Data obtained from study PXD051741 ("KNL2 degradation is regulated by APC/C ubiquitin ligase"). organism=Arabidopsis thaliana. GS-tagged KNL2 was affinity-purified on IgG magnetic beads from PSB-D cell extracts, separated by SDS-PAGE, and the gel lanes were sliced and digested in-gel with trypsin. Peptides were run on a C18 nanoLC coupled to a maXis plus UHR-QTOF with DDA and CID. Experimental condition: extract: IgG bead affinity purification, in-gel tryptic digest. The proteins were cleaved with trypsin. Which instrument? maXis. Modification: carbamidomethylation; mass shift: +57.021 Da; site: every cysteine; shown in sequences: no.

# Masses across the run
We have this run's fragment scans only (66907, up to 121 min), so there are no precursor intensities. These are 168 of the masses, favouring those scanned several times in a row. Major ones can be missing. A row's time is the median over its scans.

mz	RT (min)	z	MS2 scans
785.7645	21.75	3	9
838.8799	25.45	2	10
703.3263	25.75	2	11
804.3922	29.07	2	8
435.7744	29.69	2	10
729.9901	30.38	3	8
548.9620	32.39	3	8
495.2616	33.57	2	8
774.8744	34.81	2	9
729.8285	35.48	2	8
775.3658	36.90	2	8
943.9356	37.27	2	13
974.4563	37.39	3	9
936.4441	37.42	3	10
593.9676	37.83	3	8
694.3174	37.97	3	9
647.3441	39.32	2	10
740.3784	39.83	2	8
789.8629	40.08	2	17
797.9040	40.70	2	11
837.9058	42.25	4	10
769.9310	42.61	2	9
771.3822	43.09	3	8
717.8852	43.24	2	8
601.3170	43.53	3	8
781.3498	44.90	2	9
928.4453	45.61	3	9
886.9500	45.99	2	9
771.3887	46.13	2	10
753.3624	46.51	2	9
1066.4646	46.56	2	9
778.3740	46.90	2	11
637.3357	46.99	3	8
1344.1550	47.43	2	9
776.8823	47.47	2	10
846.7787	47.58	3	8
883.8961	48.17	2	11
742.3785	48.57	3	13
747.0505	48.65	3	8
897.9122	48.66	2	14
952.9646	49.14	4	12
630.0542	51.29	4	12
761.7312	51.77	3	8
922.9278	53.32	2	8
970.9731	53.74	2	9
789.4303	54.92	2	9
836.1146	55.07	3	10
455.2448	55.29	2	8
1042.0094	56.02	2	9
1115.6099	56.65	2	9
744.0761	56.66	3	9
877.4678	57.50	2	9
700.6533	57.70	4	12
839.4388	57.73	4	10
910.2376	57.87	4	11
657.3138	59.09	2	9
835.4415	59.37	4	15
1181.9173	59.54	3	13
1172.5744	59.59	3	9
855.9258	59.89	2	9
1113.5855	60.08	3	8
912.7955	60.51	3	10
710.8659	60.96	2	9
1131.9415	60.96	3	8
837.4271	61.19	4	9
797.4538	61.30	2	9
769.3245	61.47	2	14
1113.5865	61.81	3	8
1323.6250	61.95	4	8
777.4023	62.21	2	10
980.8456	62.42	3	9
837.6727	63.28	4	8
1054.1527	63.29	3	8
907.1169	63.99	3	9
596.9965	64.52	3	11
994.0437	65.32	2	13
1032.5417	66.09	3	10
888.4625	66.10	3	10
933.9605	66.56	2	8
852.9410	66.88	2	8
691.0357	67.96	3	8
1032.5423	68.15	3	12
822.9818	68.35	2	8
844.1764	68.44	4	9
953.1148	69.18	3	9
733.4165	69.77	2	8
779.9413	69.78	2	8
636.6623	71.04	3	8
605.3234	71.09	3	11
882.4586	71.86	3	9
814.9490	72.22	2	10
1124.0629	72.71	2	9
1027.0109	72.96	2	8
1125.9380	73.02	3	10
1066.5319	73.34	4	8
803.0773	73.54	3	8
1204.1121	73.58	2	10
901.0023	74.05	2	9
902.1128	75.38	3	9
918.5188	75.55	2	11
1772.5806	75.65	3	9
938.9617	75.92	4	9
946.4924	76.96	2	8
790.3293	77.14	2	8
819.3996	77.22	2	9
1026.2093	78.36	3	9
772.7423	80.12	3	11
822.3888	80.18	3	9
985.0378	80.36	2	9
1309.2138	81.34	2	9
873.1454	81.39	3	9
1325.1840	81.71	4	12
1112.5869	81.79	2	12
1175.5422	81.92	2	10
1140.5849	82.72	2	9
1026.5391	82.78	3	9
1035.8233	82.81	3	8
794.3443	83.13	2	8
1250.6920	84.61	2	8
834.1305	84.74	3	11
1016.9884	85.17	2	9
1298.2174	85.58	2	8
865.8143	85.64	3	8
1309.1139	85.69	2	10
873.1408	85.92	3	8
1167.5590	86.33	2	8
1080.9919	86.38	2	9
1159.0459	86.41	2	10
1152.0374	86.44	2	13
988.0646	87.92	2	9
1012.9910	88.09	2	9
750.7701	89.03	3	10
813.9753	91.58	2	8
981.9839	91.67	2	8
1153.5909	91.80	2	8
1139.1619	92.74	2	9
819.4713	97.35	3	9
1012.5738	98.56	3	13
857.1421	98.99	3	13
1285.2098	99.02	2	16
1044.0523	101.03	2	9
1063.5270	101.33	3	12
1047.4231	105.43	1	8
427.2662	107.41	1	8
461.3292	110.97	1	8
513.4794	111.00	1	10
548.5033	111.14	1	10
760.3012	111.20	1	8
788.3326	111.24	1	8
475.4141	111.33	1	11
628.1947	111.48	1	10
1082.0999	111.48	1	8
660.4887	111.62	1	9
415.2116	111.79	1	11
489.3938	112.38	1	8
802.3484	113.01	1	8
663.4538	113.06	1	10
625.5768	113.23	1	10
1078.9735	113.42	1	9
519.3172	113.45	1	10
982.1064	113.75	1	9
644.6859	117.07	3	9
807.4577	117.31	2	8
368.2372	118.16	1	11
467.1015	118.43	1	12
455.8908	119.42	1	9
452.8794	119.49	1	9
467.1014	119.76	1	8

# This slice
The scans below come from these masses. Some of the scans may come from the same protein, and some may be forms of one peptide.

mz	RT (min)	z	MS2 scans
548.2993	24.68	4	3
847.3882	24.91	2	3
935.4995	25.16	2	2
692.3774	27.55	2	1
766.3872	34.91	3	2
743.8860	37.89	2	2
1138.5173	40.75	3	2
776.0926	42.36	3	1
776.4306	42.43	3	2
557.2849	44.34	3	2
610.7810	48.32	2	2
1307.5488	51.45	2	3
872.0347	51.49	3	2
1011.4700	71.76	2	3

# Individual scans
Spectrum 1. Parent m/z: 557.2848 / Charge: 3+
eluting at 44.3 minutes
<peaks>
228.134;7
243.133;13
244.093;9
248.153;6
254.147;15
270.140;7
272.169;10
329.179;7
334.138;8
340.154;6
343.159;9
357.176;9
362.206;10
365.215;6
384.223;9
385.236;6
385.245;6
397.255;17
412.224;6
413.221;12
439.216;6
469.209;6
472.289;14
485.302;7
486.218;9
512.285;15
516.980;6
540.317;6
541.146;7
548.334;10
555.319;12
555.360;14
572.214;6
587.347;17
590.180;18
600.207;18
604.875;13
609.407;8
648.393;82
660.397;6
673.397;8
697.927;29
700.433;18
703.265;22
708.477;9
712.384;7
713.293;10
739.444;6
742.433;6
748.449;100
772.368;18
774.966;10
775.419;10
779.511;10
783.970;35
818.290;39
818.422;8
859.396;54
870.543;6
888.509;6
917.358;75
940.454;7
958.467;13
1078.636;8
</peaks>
Annotation: 397.26 [y3 +HIK]; 512.29 [y4 +D]; 772.37 [y6 +ME]; 859.40 [y7 +S]; 958.47 [y8 +V]; 712.38 [b6]; 940.45 [y8-H2O]
Possible identities:
* LLELNEVSMEDHIK [probable]

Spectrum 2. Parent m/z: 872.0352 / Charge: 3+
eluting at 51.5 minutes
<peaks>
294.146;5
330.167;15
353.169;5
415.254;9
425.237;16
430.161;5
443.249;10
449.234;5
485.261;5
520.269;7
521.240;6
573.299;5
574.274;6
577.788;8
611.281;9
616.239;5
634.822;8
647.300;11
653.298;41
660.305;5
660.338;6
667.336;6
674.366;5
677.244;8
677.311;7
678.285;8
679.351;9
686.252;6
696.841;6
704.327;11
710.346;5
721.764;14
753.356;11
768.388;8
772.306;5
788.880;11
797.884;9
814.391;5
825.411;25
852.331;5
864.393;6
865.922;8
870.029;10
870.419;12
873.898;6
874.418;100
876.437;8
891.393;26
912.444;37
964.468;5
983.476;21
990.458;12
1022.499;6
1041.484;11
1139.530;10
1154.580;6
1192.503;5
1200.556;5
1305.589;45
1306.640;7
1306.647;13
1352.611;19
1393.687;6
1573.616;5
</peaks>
Annotation: 520.27 [y5]; 667.34 [y6 +F]; 768.39 [y7 +T]; 825.41 [y8 +G]; 912.44 [y9 +S]; 1041.48 [y10 +E]; 521.24 [y10++]; 1154.58 [y11 +L]; 577.79 [y11++]; 1573.62 [b15]
Possible identities:
* DNPGLDDDDEDTSALESGTFNTASK [probable]

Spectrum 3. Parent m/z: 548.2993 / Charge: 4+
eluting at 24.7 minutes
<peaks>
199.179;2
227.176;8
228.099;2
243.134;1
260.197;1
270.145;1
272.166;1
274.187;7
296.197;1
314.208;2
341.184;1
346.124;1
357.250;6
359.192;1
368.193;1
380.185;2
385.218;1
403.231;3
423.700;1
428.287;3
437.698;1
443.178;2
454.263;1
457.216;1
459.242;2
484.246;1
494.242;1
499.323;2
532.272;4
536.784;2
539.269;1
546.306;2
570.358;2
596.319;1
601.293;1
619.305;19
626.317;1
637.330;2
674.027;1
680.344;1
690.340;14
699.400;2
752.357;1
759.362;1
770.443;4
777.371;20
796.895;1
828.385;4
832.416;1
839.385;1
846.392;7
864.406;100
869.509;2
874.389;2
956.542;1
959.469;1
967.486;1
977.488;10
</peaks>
Annotation: 260.20 [y2 +LK]; 357.25 [y3 +P]; 428.29 [y4 +A]; 499.32 [y5 +A]; 570.36 [y6 +A]; 699.40 [y7 +E]; 770.44 [y8 +A]; 869.51 [y9 +V]; 956.54 [y10 +S]; 674.03 [y19+++]
Possible identities:
* AVIEEHKDSKPSVAEAAAPLK [probable]

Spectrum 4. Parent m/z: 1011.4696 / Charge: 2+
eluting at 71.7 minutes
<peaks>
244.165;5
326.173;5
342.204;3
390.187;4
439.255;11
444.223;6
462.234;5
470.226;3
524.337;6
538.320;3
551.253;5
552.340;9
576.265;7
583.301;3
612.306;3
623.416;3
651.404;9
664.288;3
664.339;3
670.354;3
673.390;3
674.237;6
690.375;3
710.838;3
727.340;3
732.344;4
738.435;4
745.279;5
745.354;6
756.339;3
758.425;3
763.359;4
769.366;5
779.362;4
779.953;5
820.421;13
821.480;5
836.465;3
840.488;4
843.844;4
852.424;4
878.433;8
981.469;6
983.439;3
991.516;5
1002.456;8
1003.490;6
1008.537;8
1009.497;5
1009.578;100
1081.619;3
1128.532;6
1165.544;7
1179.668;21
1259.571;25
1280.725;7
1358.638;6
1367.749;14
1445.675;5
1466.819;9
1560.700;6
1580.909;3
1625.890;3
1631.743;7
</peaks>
Annotation: 852.42 [y7]; 981.47 [y8 +E]; 1128.53 [y9 +F]; 1259.57 [y10 +M]; 1358.64 [y11 +V]; 1445.68 [y12 +S]; 1560.70 [y13 +D]; 1631.74 [y14 +A]; 462.23 [b5]; 664.29 [b7 +DS]; 763.36 [b8 +V]; 444.22 [b5-H2O]; 745.35 [b8-H2O]; 1002.46 [precursor-H2O++]
Possible identities:
* AAFTADSVMFEYLEGGWK [probable]

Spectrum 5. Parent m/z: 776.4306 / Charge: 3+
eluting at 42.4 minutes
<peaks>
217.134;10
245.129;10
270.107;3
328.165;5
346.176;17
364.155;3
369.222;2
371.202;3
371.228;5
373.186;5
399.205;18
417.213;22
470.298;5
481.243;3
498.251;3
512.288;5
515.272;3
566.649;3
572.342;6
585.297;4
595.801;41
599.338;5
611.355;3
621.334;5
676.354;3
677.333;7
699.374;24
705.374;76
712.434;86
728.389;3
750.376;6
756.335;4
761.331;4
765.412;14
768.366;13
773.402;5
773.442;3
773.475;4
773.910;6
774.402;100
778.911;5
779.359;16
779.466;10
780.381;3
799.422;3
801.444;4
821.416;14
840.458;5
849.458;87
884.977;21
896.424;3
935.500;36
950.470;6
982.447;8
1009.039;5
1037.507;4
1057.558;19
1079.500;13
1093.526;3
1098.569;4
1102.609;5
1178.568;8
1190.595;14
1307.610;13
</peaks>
Annotation: 572.34 [y6]; 1102.61 [y11]; 765.41 [y16++]; 849.46 [y18++ +PA]; 884.98 [y19++ +A]; 935.50 [y20++ +T]; 1009.04 [y21++ +F]; 1057.56 [y22++ +P]; 705.37 [y22+++]; 840.46 [y18-H2O++]; 611.36 [b6-H2O]; 328.17 [internal PFT-H2O]; 346.18 [internal PFT]; 417.21 [internal PFTA]
Possible identities:
* LVPFTAPAPSTAAAETTKPLSAGK isolated at M+1 [probable]

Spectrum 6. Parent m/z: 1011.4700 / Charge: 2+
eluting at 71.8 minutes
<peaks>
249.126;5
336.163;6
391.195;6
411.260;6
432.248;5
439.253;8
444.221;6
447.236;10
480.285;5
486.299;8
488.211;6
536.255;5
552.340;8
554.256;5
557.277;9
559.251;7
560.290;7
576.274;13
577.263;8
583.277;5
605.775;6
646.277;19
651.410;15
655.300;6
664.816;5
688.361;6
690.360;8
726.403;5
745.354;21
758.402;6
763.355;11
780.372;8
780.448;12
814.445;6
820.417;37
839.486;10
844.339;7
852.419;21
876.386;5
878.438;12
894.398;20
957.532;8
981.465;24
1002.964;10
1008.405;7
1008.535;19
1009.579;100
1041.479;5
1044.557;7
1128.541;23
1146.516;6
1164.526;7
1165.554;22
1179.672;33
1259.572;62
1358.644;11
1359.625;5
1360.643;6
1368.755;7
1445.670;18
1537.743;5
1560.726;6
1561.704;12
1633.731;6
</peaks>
The same precursor as scan 4 and at about the same time. The peaks in common include scan 4's b8, y7, y8, y9, y10, y11, y12 and y13.
Annotation: 447.24 [y4]; 576.27 [y5 +E]; 852.42 [y7 +YL]; 981.47 [y8 +E]; 1128.54 [y9 +F]; 1259.57 [y10 +M]; 1358.64 [y11 +V]; 1445.67 [y12 +S]; 1560.73 [y13 +D]; 391.20 [b4]; 577.26 [b6 +AD]; 763.36 [b8 +SV]; 894.40 [b9 +M]; 1041.48 [b10 +F]; 444.22 [b5-H2O]; 559.25 [b6-H2O]; 646.28 [b7-H2O]; 745.35 [b8-H2O]; 876.39 [b9-H2O]; 1002.96 [precursor-NH3++]
Possible identities:
* AAFTADSVMFEYLEGGWK [confident]

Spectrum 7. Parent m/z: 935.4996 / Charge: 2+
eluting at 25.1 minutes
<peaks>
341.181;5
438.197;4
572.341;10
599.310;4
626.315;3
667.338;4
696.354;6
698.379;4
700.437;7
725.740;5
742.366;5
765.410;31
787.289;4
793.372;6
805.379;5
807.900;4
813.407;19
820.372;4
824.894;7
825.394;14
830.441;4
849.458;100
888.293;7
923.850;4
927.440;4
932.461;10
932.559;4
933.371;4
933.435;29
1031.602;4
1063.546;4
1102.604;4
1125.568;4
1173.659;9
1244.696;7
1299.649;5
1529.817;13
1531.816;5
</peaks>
Annotation: 572.34 [y6]; 700.44 [y7 +K]; 1102.60 [y11]; 1173.66 [y12 +A]; 1244.70 [y13 +A]; 1529.82 [y16 +PST]; 765.41 [y16++]; 849.46 [y18++ +PA]; 341.18 [b4]; 626.32 [b7 +PST]
Possible identities:
* TAPAPSTAAAETTKPLSAGK [probable]

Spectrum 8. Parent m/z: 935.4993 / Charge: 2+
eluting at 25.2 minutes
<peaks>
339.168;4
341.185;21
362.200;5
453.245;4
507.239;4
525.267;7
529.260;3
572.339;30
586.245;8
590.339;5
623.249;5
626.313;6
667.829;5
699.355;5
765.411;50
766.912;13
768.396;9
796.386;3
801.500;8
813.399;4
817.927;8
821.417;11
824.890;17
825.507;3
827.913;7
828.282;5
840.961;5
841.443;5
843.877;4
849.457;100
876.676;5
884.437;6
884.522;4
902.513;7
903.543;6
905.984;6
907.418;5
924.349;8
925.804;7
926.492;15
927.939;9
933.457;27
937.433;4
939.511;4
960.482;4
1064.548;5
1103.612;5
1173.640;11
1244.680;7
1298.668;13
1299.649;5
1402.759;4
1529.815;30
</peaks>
The same precursor as scan 7 and at about the same time. Recurring here: that scan's b4, b7, y6, y12, y13, y16, y16++ and y18++.
Annotation: 362.20 [y4]; 572.34 [y6 +PL]; 1173.64 [y12]; 1244.68 [y13 +A]; 1529.82 [y16 +PST]; 765.41 [y16++]; 849.46 [y18++ +PA]; 341.19 [b4]; 525.27 [b6 +PS]; 626.31 [b7 +T]; 768.40 [b9 +AA]; 1298.67 [b14]; 884.52 [y9-H2O]; 821.42 [b10-H2O]; 926.49 [precursor-H2O++]
Possible identities:
* TAPAPSTAAAETTKPLSAGK [probable]

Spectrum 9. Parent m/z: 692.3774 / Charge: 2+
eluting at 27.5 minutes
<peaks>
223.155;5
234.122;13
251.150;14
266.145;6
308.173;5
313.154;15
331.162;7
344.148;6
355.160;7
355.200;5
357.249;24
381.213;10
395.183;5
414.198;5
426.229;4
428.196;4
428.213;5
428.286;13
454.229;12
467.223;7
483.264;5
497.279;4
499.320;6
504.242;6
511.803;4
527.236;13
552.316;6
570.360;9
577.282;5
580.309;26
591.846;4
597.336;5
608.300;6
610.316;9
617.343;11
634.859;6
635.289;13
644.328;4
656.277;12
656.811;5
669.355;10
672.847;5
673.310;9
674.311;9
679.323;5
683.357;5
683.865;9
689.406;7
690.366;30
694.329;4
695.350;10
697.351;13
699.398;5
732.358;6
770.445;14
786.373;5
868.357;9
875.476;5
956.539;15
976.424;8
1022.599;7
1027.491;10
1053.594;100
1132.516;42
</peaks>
Against scan 3, the neutral mass is about 806.43 Da lighter. Shared peaks include that scan's y3, y4, y5, y6, y7, y8 and y10.
Annotation: 357.25 [y3 +PLK]; 428.29 [y4 +A]; 499.32 [y5 +A]; 570.36 [y6 +A]; 699.40 [y7 +E]; 770.45 [y8 +A]; 956.54 [y10 +SV]; 1053.59 [y11 +P]; 634.86 [y13++ +SK]; 331.16 [b3 +DSK]; 428.21 [b4 +P]; 1027.49 [b11]; 313.15 [b3-H2O]; 610.32 [b13-H2O++]; 683.87 [precursor-NH3++]
Possible identities:
* DSKPSVAEAAAPLK [confident]
Probable co-eluting peptide: LHGVEDDIAEER (2+, m/z 691.83): 251.15 [b2]; 308.17 [b3]; 504.24 [y4]; 976.42 [y8]; 1132.52 [y10]

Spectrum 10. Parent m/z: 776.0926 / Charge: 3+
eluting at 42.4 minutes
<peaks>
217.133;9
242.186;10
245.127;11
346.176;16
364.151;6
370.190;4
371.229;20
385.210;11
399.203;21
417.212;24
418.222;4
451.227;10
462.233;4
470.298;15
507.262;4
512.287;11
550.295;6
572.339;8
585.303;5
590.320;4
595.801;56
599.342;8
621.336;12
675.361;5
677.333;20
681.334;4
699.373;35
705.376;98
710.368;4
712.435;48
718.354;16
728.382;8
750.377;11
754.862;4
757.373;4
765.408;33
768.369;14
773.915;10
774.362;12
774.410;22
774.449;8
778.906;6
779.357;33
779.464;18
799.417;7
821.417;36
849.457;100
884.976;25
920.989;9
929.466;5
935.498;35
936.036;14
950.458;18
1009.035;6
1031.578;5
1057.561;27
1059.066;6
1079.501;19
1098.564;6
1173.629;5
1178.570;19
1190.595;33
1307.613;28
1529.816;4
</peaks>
Relative to scan 7, the neutral mass is about 456.27 Da heavier. Shared peaks include that scan's y6, y16, y16++ and y18++.
Annotation: 572.34 [y6]; 1031.58 [y10]; 1529.82 [y16]; 765.41 [y16++]; 849.46 [y18++ +PA]; 884.98 [y19++ +A]; 935.50 [y20++ +T]; 1009.04 [y21++ +F]; 1057.56 [y22++ +P]; 705.38 [y22+++]; 346.18 [internal PFT]; 417.21 [internal PFTA]; 585.30 [internal PFTAPA]
Possible identities:
* LVPFTAPAPSTAAAETTKPLSAGK [probable]
Probable co-eluting peptide: LKEVEEAEAVFER (2+, m/z 774.90): 242.19 [b2]; 371.23 [b3]; 451.23 [y3]; 470.30 [b4]; 550.30 [y4]; 599.34 [b5]; 621.34 [y5]; 728.38 [b6]; 750.38 [y6]; 799.42 [b7]; 821.42 [y7]; 950.46 [y8]; 1079.50 [y9]; 1098.56 [b10]; 1178.57 [y10]; 1307.61 [y11]

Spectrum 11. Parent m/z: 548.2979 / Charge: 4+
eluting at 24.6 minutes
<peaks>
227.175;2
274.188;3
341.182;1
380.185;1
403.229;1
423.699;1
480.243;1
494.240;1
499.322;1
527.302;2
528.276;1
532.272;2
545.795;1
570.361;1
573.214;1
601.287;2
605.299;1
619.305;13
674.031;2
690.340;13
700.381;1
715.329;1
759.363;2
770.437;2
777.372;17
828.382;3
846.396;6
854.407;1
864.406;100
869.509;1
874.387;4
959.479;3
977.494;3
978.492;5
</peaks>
The same precursor as scan 3 and at about the same time. Shared peaks include scan 3's y5, y6, y8, y9 and y19+++.
Annotation: 499.32 [y5]; 570.36 [y6 +A]; 770.44 [y8 +AE]; 869.51 [y9 +V]; 527.30 [y11++ +PS]; 674.03 [y19+++]
Possible identities:
* AVIEEHKDSKPSVAEAAAPLK [probable]

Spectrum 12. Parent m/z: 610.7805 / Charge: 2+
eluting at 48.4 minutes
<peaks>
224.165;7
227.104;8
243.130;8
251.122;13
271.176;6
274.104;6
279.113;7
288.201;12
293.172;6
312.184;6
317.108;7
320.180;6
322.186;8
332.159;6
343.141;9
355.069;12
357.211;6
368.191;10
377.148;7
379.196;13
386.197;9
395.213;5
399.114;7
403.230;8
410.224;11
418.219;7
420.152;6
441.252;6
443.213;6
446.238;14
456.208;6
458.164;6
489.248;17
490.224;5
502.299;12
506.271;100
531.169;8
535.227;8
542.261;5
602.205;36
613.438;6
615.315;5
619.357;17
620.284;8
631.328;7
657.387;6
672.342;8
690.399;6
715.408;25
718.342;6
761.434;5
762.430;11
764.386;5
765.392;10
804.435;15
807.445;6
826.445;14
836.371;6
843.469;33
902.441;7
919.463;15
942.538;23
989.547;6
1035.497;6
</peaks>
Annotation: 506.27 [y4]; 619.36 [y5 +I]; 690.40 [y6 +A]; 804.44 [y7 +N]; 919.46 [y8 +D]; 531.17 [b5]; 602.21 [b6 +A]; 489.25 [y4-NH3]; 902.44 [y8-NH3]; 399.11 [b4-H2O]; 274.10 [a3]; 317.11 [internal SDN]; 332.16 [internal PFS]
Possible identities:
* (ac)-GDSDNAIPFSR [confident]
Probable co-eluting peptide: FMVQNVVDLR (2+, m/z 610.83): 288.20 [y2]; 403.23 [y3]; 502.30 [y4]; 620.28 [b5]; 715.41 [y6]; 843.47 [y7]; 942.54 [y8]

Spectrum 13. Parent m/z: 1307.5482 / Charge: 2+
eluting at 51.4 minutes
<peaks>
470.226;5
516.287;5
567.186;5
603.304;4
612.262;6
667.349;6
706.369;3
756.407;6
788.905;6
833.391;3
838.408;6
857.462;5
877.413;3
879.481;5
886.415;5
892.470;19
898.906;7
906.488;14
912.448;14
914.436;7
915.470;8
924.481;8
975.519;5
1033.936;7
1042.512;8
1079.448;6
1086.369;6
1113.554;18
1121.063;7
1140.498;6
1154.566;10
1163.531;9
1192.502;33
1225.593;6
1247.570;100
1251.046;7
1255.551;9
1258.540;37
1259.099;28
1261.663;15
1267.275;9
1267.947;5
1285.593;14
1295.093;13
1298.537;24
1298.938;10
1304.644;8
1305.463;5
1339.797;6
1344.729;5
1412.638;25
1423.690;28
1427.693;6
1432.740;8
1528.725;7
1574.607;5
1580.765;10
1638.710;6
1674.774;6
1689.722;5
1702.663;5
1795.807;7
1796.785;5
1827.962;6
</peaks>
The same neutral mass as scan 2, in a different charge state and at about the same time. Recurring here: scan 2's y6, y9 and y11.
Annotation: 667.35 [y6]; 912.45 [y9 +SGT]; 1154.57 [y11 +LE]; 1225.59 [y12 +A]; 1528.73 [y15 +DTS]; 612.26 [b6]; 1086.37 [b10]; 1702.66 [b16]; 1298.54 [precursor-H2O++]
Possible identities:
* DNPGLDDDDEDTSALESGTFNTASK [probable]

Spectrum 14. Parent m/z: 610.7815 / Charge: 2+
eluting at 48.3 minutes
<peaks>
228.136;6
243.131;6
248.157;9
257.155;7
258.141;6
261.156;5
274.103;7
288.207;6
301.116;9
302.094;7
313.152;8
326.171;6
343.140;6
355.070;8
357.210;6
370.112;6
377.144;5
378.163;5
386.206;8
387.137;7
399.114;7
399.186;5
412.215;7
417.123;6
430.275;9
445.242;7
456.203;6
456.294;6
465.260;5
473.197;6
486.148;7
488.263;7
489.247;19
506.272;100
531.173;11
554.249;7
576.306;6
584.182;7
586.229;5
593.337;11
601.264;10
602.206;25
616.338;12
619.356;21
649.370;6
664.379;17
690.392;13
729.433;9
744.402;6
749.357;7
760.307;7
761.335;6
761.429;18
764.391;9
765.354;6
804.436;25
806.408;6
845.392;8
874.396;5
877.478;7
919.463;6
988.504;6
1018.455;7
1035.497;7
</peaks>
The same precursor as scan 12 and at about the same time. Shared peaks include that scan's b5, b6, y4, y5, y6, y7 and y8.
Annotation: 506.27 [y4]; 619.36 [y5 +I]; 690.39 [y6 +A]; 804.44 [y7 +N]; 919.46 [y8 +D]; 417.12 [b4]; 531.17 [b5 +N]; 602.21 [b6 +A]; 488.26 [y4-H2O]; 489.25 [y4-NH3]; 399.11 [b4-H2O]; 274.10 [a3]; 301.12 [internal DNA]; 445.24 [internal IPFS]
Possible identities:
* (ac)-GDSDNAIPFSR [confident]

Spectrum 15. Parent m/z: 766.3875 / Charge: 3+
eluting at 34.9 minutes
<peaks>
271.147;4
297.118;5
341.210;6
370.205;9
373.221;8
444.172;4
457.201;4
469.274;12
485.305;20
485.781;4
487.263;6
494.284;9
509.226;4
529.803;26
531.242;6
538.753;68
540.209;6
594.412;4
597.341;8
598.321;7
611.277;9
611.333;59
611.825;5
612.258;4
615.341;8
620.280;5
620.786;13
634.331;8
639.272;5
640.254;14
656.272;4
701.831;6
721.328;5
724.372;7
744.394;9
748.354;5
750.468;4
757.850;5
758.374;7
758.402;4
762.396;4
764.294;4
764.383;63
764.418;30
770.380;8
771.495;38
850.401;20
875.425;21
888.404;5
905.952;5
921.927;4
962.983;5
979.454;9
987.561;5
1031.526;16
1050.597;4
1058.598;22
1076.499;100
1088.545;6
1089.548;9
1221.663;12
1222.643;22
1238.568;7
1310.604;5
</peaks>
Annotation: 373.22 [y3 +PTR]; 487.26 [y4 +N]; 634.33 [y5 +F]; 850.40 [y7 +SE]; 979.45 [y8 +E]; 1076.50 [y9 +P]; 538.75 [y9++]; 620.28 [y10++ +Y]; 1310.60 [y11 +A]; 594.41 [b5]; 987.56 [b8 +YTE]; 494.28 [b8++]; 1058.60 [b9 +A]; 529.80 [b9++]; 1221.66 [b10 +Y]; 611.33 [b10++]; 724.37 [b12++ +PE]; 905.95 [b15++ +SEF]; 962.98 [b16++ +N]; 611.28 [y10-H2O++]
Possible identities:
* KRPVLYTEAYPESEFNPTR [confident]

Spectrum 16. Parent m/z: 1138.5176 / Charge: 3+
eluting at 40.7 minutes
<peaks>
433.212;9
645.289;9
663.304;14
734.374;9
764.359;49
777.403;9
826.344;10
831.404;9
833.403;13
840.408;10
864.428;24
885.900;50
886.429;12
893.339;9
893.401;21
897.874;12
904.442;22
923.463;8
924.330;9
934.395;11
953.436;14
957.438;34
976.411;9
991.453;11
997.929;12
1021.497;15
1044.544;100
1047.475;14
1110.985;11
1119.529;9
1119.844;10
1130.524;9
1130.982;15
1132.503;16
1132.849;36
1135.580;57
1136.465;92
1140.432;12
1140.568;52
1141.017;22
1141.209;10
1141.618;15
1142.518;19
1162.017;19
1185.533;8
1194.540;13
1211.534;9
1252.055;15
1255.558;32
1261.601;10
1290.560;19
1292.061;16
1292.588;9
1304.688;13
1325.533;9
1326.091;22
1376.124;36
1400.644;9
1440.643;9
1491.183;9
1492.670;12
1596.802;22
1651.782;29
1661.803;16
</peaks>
Annotation: 764.36 [y7]; 893.40 [y8 +E]; 997.93 [y18++]; 1047.48 [y19++ +V]; 1255.56 [y23++]; 1376.12 [y26++ +VAA]; 1440.64 [y27++ +E]; 1491.18 [y28++ +T]; 433.21 [b4]; 663.30 [b6 +TE]; 833.40 [b8 +VA]; 904.44 [b9 +A]; 1211.53 [b23++]; 645.29 [b6-H2O]; 886.43 [b9-H2O]; 1252.06 [b24-H2O++]; 1132.50 [precursor-H2O+++]; 1132.85 [precursor-NH3+++]
Possible identities:
* TTMVTEVAAGEETVKDDNNNSNTVEGSDCVVK [probable]

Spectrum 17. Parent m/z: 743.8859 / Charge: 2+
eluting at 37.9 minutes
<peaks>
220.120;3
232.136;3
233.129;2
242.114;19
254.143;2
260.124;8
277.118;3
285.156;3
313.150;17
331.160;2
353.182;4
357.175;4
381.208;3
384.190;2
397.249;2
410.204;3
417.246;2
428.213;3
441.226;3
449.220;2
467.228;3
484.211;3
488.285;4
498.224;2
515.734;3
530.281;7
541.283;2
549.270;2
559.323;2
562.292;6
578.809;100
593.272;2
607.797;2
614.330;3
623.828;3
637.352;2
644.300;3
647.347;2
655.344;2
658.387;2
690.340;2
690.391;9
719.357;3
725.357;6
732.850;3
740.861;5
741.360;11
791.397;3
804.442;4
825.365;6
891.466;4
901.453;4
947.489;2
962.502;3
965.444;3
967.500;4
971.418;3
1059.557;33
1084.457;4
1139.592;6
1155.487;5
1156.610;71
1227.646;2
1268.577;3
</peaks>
Annotation: 690.39 [y6]; 804.44 [y7 +N]; 891.47 [y8 +S]; 962.50 [y9 +A]; 1059.56 [y10 +P]; 530.28 [y10++]; 1156.61 [y11 +P]; 578.81 [y11++]; 1227.65 [y12 +A]; 614.33 [y12++]; 260.12 [b3 +SAT]; 331.16 [b4 +A]; 428.21 [b5 +P]; 1139.59 [y11-NH3]; 242.11 [b3-H2O]; 313.15 [b4-H2O]; 410.20 [b5-H2O]; 353.18 [internal PPAS]
Possible identities:
* SATAPPASNPFTGIR [confident]

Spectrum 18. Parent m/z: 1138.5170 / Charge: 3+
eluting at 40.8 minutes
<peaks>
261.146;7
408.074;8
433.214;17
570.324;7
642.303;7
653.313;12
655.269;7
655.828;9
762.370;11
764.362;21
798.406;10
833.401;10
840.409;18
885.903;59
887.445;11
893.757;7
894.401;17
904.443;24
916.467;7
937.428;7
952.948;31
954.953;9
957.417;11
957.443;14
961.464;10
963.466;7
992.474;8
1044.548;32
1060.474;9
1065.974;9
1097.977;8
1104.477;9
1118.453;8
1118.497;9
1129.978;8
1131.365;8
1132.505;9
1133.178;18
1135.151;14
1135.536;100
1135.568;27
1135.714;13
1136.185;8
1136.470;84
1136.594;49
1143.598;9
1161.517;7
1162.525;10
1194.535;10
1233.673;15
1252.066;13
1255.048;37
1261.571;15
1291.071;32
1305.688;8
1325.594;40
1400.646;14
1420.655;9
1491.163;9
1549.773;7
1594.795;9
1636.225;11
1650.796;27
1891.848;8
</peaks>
The same precursor as scan 16 and at about the same time. Shared peaks include that scan's b4, b8, b9, y7 and y28++.
Annotation: 764.36 [y7]; 992.47 [y9 +VE]; 1162.53 [y21++]; 1291.07 [y24++ +AGE]; 1491.16 [y28++]; 433.21 [b4]; 762.37 [b7 +TEV]; 833.40 [b8 +A]; 904.44 [b9 +A]; 961.46 [b10 +G]; 1891.85 [b18]; 1060.47 [b20++ +NN]; 1325.59 [b25++]; 937.43 [b18-H2O++]; 1252.07 [b24-H2O++]; 1132.51 [precursor-H2O+++]
Possible identities:
* TTMVTEVAAGEETVKDDNNNSNTVEGSDCVVK [probable]

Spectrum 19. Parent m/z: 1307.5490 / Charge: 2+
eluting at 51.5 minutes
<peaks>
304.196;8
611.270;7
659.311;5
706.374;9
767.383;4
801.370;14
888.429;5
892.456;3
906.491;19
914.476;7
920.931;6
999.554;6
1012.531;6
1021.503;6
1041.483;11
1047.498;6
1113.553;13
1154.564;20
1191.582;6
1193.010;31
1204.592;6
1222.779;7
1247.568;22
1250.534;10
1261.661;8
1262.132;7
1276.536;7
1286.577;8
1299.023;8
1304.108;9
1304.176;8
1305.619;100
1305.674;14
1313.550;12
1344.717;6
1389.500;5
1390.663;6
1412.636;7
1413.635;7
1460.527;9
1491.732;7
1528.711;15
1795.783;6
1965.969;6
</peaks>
Annotation: 1041.48 [y10]; 1154.56 [y11 +L]; 1528.71 [y15]; 1193.01 [y23++]; 1389.50 [b13]; 1460.53 [b14 +A]; 1299.02 [precursor-NH3++]
Possible identities:
* DNPGLDDDDEDTSALESGTFNTASK [possible]

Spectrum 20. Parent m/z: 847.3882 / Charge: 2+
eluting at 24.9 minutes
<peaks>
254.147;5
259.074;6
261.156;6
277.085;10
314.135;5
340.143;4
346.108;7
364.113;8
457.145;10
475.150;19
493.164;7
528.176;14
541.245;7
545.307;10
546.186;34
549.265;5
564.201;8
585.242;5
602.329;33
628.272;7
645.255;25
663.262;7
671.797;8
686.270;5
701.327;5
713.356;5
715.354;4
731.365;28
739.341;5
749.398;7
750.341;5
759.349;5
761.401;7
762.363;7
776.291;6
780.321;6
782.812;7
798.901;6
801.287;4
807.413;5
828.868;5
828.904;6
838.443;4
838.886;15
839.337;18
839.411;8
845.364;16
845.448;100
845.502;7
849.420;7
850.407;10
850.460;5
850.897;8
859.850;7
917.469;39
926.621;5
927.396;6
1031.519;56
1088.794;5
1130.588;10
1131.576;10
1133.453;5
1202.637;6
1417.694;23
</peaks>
Annotation: 261.16 [y2 +NK]; 545.31 [y6]; 602.33 [y7 +G]; 731.37 [y8 +E]; 917.47 [y10 +SV]; 1031.52 [y11 +N]; 1130.59 [y12 +V]; 1417.69 [y15 +SEA]; 277.09 [b2 +EM(ox)]; 364.11 [b3 +S]; 493.16 [b4 +E]; 564.20 [b5 +A]; 663.26 [b6 +V]; 713.36 [y8-H2O]; 259.07 [b2-H2O]; 346.11 [b3-H2O]; 475.15 [b4-H2O]; 546.19 [b5-H2O]; 645.26 [b6-H2O]; 838.89 [precursor-NH3++]
Possible identities:
* EM(ox)SEAVNSVEGGGAVNK [confident]

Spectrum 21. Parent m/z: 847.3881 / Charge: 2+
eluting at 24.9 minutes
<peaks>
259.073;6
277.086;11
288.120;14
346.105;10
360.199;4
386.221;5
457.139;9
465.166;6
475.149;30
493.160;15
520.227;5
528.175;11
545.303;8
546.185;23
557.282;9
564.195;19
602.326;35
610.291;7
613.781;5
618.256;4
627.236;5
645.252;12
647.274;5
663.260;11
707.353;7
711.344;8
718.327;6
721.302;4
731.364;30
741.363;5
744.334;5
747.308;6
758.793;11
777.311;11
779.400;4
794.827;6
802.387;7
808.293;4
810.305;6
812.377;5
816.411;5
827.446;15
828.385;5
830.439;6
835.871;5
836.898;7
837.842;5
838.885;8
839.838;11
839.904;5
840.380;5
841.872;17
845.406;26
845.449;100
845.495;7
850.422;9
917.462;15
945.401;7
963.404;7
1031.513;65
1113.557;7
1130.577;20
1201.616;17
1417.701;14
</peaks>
The same precursor as scan 20 and at about the same time. Recurring here: scan 20's b6, y6, y7, y8, y10, y11, y12 and y15.
Annotation: 545.30 [y6]; 602.33 [y7 +G]; 731.36 [y8 +E]; 830.44 [y9 +V]; 917.46 [y10 +S]; 1031.51 [y11 +N]; 1130.58 [y12 +V]; 1201.62 [y13 +A]; 1417.70 [y15 +SE]; 277.09 [b2 +EM(ox)]; 493.16 [b4 +SE]; 564.20 [b5 +A]; 663.26 [b6 +V]; 777.31 [b7 +N]; 963.40 [b9 +SV]; 1113.56 [y12-NH3]; 557.28 [y12-NH3++]; 259.07 [b2-H2O]; 346.11 [b3-H2O]; 475.15 [b4-H2O]; 546.19 [b5-H2O]; 645.25 [b6-H2O]; 945.40 [b9-H2O]; 465.17 [a4]; 838.89 [precursor-NH3++]; 288.12 [internal SEA]
Possible identities:
* EM(ox)SEAVNSVEGGGAVNK [confident]

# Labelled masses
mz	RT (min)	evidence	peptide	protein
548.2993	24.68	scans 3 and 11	AVIEEHKDSKPSVAEAAAPLK	NUP50B
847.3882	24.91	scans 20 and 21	EM(ox)SEAVNSVEGGGAVNK	NUP50B
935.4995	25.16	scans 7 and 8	TAPAPSTAAAETTKPLSAGK	NUP50B
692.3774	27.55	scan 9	DSKPSVAEAAAPLK	NUP50B
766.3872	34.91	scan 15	KRPVLYTEAYPESEFNPTR	Uncharacterized protein (A0A178V0R0)
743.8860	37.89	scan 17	SATAPPASNPFTGIR	NUP50B
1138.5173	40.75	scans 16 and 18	TTMVTEVAAGEETVKDDNNNSNTVEGSDCVVK	NUP50B
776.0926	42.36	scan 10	LVPFTAPAPSTAAAETTKPLSAGK	NUP50B
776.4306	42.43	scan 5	LVPFTAPAPSTAAAETTKPLSAGK isolated at M+1	NUP50B
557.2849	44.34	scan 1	LLELNEVSMEDHIK	Uncharacterized protein (A0A178V0R0)
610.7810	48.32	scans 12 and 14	(ac)-GDSDNAIPFSR	NUP50B
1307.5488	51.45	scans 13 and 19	DNPGLDDDDEDTSALESGTFNTASK	NUP50B
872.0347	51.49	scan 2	DNPGLDDDDEDTSALESGTFNTASK	NUP50B
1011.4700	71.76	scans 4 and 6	AAFTADSVMFEYLEGGWK	NUP50B

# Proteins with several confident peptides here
- Scans 1 and 15: 2 peptides of Uncharacterized protein (AXX17_At4g03010, A0A178V0R0). These scans cover residues 137-155 and 288-301 of its 855 residues.
- Scans 2, 3, 4, 5, 6, 7, 8, 9, 10, 11, 12, 13, 14, 16, 17, 18, 20 and 21: 10 peptides of Nuclear pore complex protein NUP50B (NUP50B, Q9LW88). These scans cover residues 2-12, 23-47, 64-102, 155-171, 178-209, 333-350 and 434-454 of its 465 residues. Scan 19 may belong here too.